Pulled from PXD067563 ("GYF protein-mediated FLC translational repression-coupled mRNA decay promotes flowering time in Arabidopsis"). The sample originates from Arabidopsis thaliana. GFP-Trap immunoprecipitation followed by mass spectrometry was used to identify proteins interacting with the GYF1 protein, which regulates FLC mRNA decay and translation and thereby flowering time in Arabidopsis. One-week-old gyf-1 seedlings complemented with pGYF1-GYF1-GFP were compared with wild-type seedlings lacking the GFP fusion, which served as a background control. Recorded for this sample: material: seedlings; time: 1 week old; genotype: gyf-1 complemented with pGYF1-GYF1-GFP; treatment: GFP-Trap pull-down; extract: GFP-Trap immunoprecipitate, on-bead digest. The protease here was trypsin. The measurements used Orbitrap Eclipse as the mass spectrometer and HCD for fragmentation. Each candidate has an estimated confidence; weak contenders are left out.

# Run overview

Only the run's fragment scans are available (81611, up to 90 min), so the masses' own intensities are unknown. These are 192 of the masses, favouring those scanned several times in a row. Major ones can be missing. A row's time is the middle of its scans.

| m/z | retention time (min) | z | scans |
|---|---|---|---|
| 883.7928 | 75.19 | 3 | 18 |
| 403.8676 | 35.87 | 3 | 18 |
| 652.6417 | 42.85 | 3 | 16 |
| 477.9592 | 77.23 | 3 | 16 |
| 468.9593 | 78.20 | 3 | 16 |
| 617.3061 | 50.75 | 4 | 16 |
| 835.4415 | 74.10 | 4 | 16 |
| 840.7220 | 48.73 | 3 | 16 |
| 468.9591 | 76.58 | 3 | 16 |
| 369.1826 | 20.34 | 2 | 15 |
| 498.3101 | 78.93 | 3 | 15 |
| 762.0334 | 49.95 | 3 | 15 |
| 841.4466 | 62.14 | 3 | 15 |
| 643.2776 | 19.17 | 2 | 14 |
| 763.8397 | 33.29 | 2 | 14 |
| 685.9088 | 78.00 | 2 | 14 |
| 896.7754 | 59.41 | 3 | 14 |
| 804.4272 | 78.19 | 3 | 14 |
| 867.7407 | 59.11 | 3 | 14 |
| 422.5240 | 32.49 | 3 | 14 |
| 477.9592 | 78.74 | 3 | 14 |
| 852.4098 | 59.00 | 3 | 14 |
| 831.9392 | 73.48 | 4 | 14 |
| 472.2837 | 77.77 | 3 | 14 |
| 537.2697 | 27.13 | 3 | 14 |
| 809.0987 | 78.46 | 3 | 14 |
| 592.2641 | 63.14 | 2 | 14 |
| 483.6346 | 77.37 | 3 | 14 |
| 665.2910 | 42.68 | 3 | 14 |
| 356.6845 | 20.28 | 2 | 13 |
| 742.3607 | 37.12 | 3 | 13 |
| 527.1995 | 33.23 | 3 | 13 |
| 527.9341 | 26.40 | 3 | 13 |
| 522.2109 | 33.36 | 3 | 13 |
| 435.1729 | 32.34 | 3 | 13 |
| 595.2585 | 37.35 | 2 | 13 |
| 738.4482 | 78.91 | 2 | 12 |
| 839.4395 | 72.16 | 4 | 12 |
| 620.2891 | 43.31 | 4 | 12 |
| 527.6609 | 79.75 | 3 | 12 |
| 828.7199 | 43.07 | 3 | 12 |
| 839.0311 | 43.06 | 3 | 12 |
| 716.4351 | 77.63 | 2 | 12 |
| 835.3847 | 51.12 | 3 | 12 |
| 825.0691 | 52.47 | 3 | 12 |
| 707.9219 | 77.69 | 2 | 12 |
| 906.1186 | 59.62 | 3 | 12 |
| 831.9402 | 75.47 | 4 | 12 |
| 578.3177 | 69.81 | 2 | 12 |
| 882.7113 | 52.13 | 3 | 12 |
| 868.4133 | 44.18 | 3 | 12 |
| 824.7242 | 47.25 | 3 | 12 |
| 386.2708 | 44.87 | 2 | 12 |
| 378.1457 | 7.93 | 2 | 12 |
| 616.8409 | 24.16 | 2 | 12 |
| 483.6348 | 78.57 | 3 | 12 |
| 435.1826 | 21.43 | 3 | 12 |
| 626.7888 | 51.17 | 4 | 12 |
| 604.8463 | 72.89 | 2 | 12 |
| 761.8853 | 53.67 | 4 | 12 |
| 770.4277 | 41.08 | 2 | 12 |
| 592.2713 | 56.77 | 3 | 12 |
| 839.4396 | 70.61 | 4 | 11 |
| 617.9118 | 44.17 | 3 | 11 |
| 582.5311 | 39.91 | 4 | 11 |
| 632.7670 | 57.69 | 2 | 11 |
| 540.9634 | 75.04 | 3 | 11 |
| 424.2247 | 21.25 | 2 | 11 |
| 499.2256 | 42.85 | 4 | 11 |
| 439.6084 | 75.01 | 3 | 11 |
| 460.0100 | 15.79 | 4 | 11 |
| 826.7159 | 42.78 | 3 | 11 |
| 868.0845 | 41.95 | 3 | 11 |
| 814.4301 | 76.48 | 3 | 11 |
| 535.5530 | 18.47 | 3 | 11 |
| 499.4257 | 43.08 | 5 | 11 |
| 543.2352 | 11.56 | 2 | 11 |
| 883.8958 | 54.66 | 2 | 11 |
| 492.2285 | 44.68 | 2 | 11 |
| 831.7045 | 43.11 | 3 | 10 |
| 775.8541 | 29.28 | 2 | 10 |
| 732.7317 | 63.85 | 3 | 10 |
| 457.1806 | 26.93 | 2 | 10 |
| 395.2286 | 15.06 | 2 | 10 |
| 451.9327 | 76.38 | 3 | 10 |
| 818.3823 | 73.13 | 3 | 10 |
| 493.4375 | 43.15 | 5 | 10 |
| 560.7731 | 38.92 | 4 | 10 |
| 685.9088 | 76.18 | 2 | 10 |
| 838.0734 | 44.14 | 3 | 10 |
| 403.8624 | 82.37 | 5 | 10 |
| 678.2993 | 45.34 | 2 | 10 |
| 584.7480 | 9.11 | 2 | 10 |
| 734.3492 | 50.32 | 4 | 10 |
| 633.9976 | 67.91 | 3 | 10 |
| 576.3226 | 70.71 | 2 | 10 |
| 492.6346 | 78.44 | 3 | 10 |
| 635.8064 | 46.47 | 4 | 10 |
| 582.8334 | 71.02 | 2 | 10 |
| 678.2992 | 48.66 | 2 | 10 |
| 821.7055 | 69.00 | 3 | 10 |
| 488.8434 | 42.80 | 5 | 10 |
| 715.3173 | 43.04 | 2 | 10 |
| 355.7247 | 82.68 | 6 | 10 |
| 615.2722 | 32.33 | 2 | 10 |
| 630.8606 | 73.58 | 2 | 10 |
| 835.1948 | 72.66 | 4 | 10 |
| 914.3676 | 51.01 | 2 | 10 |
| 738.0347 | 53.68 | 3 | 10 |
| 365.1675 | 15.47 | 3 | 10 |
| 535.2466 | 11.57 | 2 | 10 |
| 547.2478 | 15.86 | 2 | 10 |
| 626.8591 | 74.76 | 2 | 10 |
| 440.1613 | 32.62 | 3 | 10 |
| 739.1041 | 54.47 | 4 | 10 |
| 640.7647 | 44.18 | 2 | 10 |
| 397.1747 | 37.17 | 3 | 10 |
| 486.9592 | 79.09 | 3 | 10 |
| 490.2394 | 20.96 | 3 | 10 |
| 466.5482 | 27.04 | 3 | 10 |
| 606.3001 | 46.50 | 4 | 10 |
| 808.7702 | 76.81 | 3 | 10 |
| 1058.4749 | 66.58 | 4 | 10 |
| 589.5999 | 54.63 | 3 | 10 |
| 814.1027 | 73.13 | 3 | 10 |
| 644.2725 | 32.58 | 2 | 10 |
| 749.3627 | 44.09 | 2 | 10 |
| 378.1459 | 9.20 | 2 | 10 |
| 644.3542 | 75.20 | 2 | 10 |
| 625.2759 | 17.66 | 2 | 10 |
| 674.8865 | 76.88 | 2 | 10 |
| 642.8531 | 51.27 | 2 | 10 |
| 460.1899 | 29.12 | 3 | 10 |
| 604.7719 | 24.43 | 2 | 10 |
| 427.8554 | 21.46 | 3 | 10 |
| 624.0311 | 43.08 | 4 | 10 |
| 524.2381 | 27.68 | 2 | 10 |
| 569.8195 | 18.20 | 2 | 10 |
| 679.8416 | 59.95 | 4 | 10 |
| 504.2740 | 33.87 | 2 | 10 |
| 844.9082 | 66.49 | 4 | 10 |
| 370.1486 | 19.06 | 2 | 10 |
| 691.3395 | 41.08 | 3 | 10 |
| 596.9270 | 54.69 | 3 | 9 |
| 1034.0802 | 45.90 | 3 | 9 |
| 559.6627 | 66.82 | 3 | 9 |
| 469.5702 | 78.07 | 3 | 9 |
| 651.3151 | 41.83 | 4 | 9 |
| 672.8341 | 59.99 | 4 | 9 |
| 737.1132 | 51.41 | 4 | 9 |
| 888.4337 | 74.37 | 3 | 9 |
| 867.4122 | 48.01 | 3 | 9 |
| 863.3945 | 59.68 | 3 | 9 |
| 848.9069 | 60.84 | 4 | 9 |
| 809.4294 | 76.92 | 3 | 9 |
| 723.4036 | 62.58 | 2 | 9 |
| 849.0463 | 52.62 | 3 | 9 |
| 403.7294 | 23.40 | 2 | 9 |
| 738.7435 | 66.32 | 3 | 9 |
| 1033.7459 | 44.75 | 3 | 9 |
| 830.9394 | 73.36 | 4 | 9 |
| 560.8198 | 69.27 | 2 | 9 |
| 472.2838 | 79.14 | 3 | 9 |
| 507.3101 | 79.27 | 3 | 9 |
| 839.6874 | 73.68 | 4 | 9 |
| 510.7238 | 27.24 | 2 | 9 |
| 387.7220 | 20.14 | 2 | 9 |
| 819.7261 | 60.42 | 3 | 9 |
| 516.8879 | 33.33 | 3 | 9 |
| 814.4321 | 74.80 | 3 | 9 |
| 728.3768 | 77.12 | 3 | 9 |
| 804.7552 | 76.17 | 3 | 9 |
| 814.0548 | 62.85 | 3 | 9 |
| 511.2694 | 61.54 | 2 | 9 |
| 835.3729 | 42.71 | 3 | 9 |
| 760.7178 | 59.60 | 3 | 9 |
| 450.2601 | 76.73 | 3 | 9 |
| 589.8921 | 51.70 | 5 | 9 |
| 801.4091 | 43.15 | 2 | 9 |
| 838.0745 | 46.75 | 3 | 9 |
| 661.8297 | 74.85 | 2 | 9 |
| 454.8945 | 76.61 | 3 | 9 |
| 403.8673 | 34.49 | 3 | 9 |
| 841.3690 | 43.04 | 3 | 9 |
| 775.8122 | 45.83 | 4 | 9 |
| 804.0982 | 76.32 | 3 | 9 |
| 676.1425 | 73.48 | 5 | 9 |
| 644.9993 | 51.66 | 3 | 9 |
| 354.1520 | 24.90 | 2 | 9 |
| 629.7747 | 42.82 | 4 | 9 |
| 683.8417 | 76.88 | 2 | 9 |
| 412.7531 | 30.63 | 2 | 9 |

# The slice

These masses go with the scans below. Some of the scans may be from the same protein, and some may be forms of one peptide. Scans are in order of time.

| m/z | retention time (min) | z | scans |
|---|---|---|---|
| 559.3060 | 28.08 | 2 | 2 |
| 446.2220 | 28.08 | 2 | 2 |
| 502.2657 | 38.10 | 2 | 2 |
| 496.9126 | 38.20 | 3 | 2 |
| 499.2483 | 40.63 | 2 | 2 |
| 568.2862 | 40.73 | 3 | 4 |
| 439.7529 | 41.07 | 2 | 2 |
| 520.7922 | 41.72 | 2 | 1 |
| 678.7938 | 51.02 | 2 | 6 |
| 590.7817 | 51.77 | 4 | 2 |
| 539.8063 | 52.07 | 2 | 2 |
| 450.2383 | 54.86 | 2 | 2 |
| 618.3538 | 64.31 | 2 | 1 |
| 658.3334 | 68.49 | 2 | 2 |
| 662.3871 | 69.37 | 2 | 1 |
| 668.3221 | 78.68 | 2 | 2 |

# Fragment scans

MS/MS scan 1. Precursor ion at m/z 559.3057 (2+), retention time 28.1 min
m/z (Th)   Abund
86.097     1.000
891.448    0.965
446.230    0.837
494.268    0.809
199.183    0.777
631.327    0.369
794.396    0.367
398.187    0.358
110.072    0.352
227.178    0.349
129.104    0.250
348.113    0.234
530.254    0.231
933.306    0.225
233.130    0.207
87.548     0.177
Plausible peptides:
1. LLPYHPYSK 99%
Assignments: 86.097 is imm L/I, 891.448 is y7, 446.230 is y7^2, 494.268 is y4, 199.183 is a2, 631.327 is y5, 794.396 is y6, 398.187 is PYH internal, 110.072 is imm H, 227.178 is b2, 129.104 is y1-H2O

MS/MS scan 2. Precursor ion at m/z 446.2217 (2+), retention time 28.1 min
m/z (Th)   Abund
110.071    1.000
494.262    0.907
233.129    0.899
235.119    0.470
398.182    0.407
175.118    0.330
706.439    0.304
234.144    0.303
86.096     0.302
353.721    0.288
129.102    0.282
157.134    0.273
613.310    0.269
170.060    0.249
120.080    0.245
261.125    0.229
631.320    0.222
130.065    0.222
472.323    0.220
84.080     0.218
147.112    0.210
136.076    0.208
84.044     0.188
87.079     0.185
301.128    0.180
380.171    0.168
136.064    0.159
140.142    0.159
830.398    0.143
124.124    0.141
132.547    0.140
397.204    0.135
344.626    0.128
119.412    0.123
Plausible peptides:
1. PYHPYSK 98%
Assignments: 110.071 is imm H, 494.262 is y4, 233.129 is a2, 235.119 is HP internal, 398.182 is b3, 234.144 is y2, 129.102 is y1-H2O, 613.310 is y5-H2O, 261.125 is b2, 631.320 is y5, 84.080 is imm K-NH3, 147.112 is y1, 136.076 is imm Y, 301.128 is YH internal, 380.171 is b3-H2O, 397.204 is y3

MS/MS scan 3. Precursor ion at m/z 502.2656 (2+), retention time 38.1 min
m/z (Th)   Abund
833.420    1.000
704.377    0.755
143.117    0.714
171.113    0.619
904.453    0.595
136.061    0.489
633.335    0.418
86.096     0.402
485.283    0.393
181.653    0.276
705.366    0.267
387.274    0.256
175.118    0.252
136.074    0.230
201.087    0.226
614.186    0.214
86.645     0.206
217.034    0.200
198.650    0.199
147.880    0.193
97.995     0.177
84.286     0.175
Plausible peptides:
1. VAEAMDVLR 99%
Assignments: 833.420 is y7, 704.377 is y6, 143.117 is a2, 171.113 is b2, 904.453 is y8, 633.335 is y5, 86.096 is imm L/I, 387.274 is y3, 175.118 is y1, 201.087 is AE internal

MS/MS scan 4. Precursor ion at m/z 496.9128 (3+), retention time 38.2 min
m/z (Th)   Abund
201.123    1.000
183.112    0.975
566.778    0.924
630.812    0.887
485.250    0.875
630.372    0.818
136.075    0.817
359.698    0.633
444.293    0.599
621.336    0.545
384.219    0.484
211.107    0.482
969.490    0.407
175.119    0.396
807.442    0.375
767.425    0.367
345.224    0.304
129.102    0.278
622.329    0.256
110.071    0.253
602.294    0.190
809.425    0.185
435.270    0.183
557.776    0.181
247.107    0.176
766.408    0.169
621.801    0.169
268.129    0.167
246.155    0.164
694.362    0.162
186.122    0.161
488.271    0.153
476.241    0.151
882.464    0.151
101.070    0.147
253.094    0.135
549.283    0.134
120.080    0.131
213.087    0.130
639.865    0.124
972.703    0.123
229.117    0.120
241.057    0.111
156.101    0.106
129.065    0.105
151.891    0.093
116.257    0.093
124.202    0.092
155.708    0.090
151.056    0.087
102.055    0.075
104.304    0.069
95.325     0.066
Plausible peptides:
1. EVGAYSDHWVVAR 99%
Assignments: 201.123 is a2, 566.778 is y9^2, 630.812 is y11^2, 485.250 is y8^2, 630.372 is y5, 136.075 is imm Y, 444.293 is y4, 384.219 is y6^2, 211.107 is b2-H2O, 969.490 is y8, 175.119 is y1, 767.425 is y6, 345.224 is y3, 110.071 is imm H, 602.294 is y10^2, 557.776 is y9-H2O^2, 621.801 is y11-H2O^2, 268.129 is b3-H2O, 246.155 is y2, 476.241 is y8-H2O^2, 882.464 is y7, 101.070 is GA-CO internal, 253.094 is DH internal, 229.117 is b2, 129.065 is GA internal, 102.055 is a1

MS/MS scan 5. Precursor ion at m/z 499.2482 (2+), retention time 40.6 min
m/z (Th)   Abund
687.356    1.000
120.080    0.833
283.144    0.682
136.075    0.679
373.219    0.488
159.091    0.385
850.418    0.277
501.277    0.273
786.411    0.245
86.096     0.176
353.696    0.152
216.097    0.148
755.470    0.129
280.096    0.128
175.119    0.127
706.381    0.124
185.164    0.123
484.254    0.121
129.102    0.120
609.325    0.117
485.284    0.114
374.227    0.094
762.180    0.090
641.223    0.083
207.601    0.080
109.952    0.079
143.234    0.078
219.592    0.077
Plausible peptides:
1. FYWQPTR 99%
Assignments: 687.356 is y5, 120.080 is imm F, 283.144 is a2, 136.075 is imm Y, 373.219 is y3, 159.091 is imm W, 850.418 is y6, 501.277 is y4, 175.119 is y1, 484.254 is y4-NH3

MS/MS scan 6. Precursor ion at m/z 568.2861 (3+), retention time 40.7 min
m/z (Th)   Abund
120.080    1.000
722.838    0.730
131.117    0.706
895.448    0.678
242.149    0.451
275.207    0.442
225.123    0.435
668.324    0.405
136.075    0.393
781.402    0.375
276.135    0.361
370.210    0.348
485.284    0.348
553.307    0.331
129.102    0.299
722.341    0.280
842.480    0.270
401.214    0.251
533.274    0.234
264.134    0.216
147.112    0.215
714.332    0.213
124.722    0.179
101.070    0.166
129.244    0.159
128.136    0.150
Plausible peptides:
1. LQQYFQNLDYDKK 99%
Assignments: 120.080 is imm F, 722.838 is y11-NH3^2, 895.448 is y7, 242.149 is b2, 275.207 is y2, 225.123 is b2-NH3, 668.324 is y5, 136.075 is imm Y, 781.402 is y6, 276.135 is FQ internal, 370.210 is b3, 553.307 is y4, 129.102 is y1-H2O, 722.341 is y11-H2O^2, 533.274 is b4, 147.112 is y1, 101.070 is imm Q

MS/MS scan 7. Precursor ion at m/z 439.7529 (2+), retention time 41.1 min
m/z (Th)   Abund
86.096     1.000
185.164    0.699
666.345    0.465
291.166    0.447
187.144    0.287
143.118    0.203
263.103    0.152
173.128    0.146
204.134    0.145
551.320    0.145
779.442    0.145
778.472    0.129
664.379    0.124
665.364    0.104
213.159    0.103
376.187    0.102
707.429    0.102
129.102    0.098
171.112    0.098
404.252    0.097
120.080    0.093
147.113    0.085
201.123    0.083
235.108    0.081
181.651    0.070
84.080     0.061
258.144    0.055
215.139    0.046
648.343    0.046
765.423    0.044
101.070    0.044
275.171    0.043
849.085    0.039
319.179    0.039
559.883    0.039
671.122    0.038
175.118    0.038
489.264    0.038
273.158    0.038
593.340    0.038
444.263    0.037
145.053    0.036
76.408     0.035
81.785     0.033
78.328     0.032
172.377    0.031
Plausible peptides:
1. VIDFISGK 99%
Assignments: 86.096 is imm L/I, 185.164 is a2, 666.345 is y6, 291.166 is y3, 263.103 is DF internal, 173.128 is IS-CO internal, 204.134 is y2, 551.320 is y5, 213.159 is b2, 376.187 is IDF internal, 129.102 is y1-H2O, 404.252 is y4, 120.080 is imm F, 147.113 is y1, 201.123 is IS internal, 235.108 is DF-CO internal, 84.080 is imm K-NH3, 258.144 is ISG internal, 648.343 is y6-H2O, 273.158 is y3-H2O

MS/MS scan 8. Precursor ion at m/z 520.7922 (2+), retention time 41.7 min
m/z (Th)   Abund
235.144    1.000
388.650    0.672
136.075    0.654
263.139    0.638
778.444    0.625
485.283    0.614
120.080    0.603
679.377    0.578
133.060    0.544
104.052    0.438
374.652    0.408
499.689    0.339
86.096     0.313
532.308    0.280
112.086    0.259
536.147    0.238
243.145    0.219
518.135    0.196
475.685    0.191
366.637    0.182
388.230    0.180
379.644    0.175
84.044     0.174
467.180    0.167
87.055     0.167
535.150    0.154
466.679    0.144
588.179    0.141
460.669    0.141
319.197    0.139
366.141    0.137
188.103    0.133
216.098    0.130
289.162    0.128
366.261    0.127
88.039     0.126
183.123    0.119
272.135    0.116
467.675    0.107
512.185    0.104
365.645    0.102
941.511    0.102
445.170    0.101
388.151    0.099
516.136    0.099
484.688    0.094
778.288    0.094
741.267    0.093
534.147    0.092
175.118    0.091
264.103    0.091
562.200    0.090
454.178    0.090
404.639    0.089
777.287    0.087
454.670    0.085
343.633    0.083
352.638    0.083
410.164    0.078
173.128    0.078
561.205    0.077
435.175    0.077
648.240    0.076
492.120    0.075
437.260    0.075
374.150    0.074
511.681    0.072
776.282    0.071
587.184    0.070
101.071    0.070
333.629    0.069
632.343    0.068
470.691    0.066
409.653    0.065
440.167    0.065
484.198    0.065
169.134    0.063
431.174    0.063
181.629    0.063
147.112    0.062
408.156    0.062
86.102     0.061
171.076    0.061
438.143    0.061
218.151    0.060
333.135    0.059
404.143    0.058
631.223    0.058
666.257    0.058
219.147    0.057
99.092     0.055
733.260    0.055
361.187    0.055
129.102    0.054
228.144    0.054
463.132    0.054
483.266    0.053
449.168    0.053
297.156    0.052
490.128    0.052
Plausible peptides:
1. VYVFGGVTAK 99%
Assignments: 235.144 is a2, 136.075 is imm Y, 263.139 is b2, 778.444 is y8, 120.080 is imm F, 679.377 is y7, 532.308 is y6, 319.197 is y3, 941.511 is y9, 147.112 is y1, 218.151 is y2, 361.187 is VFGG internal, 129.102 is y1-H2O

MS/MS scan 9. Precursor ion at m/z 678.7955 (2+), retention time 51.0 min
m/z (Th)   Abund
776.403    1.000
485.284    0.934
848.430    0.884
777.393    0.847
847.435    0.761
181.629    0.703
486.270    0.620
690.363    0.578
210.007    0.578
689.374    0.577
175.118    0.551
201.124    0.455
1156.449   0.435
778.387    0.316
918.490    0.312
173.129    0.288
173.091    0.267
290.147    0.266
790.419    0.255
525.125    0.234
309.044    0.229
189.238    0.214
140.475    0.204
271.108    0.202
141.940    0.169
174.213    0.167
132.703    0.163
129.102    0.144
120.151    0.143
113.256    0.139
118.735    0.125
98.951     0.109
Plausible peptides: no reliable match

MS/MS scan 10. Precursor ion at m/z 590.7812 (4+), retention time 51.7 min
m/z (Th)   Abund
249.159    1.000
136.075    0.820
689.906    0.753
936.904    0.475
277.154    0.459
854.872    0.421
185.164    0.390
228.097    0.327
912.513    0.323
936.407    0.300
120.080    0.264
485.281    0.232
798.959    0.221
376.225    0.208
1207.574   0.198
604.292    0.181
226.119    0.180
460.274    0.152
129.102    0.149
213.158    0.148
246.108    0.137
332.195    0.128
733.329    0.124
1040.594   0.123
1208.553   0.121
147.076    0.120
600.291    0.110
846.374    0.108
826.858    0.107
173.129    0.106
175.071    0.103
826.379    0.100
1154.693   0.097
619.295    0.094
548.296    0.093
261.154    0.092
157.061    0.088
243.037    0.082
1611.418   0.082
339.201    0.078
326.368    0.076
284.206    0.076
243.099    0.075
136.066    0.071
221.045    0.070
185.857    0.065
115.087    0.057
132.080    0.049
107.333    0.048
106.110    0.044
Plausible peptides:
1. YIVIYGGEEEPHELMHMGAGK 90%
Assignments: 249.159 is a2, 136.075 is imm Y, 936.904 is y17^2 13C, 277.154 is b2, 854.872 is y16^2, 185.164 is IV-CO internal, 936.407 is y17^2, 376.225 is b3, 1207.574 is y11, 604.292 is y11^2, 129.102 is y1-H2O, 213.158 is IV internal, 332.195 is y4, 733.329 is y13^2, 600.291 is y6, 846.374 is y16-NH3^2, 826.379 is y15^2

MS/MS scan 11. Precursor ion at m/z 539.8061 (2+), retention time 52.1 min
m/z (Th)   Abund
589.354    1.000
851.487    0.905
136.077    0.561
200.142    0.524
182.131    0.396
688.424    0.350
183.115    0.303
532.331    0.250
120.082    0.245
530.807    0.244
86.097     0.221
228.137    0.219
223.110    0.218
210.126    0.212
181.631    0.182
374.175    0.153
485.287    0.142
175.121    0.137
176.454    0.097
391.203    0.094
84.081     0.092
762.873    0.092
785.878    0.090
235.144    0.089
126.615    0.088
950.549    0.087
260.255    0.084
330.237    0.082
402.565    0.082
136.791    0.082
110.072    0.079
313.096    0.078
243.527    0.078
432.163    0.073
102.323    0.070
Plausible peptides:
1. QVYVGPFLR 99%
Assignments: 589.354 is y5, 851.487 is y7, 136.077 is imm Y, 200.142 is a2, 688.424 is y6, 532.331 is y4, 120.082 is imm F, 530.807 is parent-H2O^2, 86.097 is imm L/I, 228.137 is b2, 210.126 is b2-H2O, 374.175 is b3-NH3, 175.121 is y1, 391.203 is b3, 950.549 is y8

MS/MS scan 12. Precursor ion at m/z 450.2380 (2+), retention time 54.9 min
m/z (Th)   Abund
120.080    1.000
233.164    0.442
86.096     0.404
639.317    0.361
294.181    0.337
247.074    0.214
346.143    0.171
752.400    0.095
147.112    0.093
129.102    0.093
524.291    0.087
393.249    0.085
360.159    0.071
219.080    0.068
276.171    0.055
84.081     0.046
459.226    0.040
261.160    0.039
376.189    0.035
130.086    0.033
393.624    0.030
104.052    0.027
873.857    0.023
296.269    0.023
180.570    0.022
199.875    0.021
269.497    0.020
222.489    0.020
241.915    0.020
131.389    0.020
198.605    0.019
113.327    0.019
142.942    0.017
Plausible peptides:
1. FIDMVFK 99%
Assignments: 120.080 is imm F, 233.164 is a2, 86.096 is imm L/I, 639.317 is y5, 294.181 is y2, 247.074 is DM internal, 346.143 is DMV internal, 752.400 is y6, 147.112 is y1, 129.102 is y1-H2O, 524.291 is y4, 393.249 is y3, 360.159 is IDM internal, 219.080 is DM-CO internal, 276.171 is y2-H2O, 84.081 is imm K-NH3, 459.226 is IDMV internal, 261.160 is b2, 376.189 is b3, 130.086 is y1-NH3, 104.052 is imm M

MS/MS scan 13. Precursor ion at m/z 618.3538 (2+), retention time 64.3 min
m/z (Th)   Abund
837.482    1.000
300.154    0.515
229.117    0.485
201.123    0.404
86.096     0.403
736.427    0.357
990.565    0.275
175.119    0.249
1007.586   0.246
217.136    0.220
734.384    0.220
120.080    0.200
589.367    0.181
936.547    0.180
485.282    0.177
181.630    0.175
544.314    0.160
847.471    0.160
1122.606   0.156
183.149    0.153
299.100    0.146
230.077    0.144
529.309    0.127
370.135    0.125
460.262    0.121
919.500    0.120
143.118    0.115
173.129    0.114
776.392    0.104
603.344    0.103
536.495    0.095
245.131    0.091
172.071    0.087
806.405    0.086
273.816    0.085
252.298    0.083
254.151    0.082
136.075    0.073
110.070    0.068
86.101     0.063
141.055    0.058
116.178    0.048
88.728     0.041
Plausible peptides:
1. IDAVTFSTLIR 99%
Assignments: 837.482 is y7, 300.154 is b3, 229.117 is b2, 201.123 is a2, 86.096 is imm L/I, 736.427 is y6, 990.565 is y9-NH3, 175.119 is y1, 1007.586 is y9, 120.080 is imm F, 589.367 is y5, 936.547 is y8, 1122.606 is y10, 460.262 is y8-NH3^2

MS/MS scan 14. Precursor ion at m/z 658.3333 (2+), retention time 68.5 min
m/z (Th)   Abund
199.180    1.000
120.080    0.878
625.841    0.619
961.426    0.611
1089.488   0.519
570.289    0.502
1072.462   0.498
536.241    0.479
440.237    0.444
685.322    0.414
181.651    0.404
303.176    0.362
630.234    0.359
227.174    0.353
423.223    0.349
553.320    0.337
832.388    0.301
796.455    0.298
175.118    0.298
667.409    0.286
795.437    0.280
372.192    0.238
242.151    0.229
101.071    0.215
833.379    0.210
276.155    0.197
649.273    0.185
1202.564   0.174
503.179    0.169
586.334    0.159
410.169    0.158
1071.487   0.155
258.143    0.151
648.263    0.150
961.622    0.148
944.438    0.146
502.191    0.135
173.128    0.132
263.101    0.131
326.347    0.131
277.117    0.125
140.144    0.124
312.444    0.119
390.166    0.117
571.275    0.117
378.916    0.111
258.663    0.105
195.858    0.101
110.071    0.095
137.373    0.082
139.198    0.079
Plausible peptides:
1. ILQEFDFFEK 99%
Assignments: 199.180 is a2, 120.080 is imm F, 961.426 is y7, 1089.488 is y8, 570.289 is y4, 1072.462 is y8-NH3, 536.241 is y8-H2O^2, 685.322 is y5, 227.174 is b2, 423.223 is y3, 832.388 is y6, 242.151 is LQ internal, 101.071 is imm Q, 276.155 is y2, 1202.564 is y9, 410.169 is FDF internal, 1071.487 is y8-H2O, 258.143 is y2-H2O, 263.101 is FD internal, 277.117 is EF internal

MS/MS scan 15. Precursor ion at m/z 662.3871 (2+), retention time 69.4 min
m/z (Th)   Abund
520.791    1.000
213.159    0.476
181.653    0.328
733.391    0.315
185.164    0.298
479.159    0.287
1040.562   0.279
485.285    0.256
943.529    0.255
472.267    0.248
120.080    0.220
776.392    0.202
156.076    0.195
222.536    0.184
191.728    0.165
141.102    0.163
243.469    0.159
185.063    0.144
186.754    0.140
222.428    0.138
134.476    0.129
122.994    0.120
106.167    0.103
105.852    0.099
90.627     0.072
Plausible peptides:
1. LVAPPLYVLTTH 85%
2. anything else 15%
Assignments: 520.791 is y9^2, 213.159 is b2, 733.391 is y6, 185.164 is a2, 1040.562 is y9, 943.529 is y8, 472.267 is y8^2, 156.076 is y1

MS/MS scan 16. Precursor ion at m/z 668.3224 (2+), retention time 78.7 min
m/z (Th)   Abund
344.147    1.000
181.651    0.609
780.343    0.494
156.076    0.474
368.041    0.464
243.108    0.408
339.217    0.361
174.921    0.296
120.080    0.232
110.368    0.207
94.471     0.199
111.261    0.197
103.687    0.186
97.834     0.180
Plausible peptides:
1. LDDLVFWGFSH 85%
2. anything else 15%
Assignments: 344.147 is b3, 780.343 is y6, 156.076 is y1, 243.108 is y2, 120.080 is imm F

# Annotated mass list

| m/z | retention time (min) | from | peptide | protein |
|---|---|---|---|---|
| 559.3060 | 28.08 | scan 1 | LLPYHPYSK | RING-type E3 ubiquitin transferase (A0A7G2ERR4) |
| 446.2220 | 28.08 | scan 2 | PYHPYSK | RING-type E3 ubiquitin transferase (A0A7G2ERR4) |
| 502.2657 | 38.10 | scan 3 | VAEAMDVLR | PAB2 |
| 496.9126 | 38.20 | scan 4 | EVGAYSDHWVVAR | TWN2 |
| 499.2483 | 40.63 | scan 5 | FYWQPTR | a variant or close relative of RCA |
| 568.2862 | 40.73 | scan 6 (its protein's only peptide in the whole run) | LQQYFQNLDYDKK | ABCI8 (rests on one peptide) |
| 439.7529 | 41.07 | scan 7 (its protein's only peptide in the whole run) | VIDFISGK | MTN2 (rests on one peptide) |
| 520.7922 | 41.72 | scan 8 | VYVFGGVTAK | NSP5 |
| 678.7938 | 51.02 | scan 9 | unknown | - |
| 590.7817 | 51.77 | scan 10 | YIVIYGGEEEPHELMHMGAGK | NSP5 |
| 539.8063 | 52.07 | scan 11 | QVYVGPFLR | PAB2 |
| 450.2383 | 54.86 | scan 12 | FIDMVFK | ABCG35 (or a close relative) |
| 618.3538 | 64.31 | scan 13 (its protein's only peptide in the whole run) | IDAVTFSTLIR | P67 (rests on one peptide) |
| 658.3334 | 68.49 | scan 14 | ILQEFDFFEK | TWN2 |
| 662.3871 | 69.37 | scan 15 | LVAPPLYVLTTH | EIF2A |
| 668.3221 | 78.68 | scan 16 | LDDLVFWGFSH | NSP5 |

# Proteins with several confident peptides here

- Scans 1 and 2: 2 peptides of RING-type E3 ubiquitin transferase (AT9943_LOCUS12894, A0A7G2ERR4). These scans cover residues 132-140 of its 556 residues.
- Scans 3 and 11: 2 peptides of Polyadenylate-binding protein 2 (PAB2, P42731). These scans cover residues 193-201 and 604-612 of its 629 residues.
- Scans 4 and 14: 2 peptides of Valine--tRNA ligase, mitochondrial 1 (TWN2, P93736). These scans cover residues 581-593 and 1084-1093 of its 1108 residues.
- Scans 8, 10 and 16: 3 peptides of Thiohydroximate-O-sulfate sulfur/sulfate-lyase (nitrile-forming) NSP5 (NSP5, Q93XW5). These scans cover residues 135-144, 233-253 and 312-322 of its 326 residues.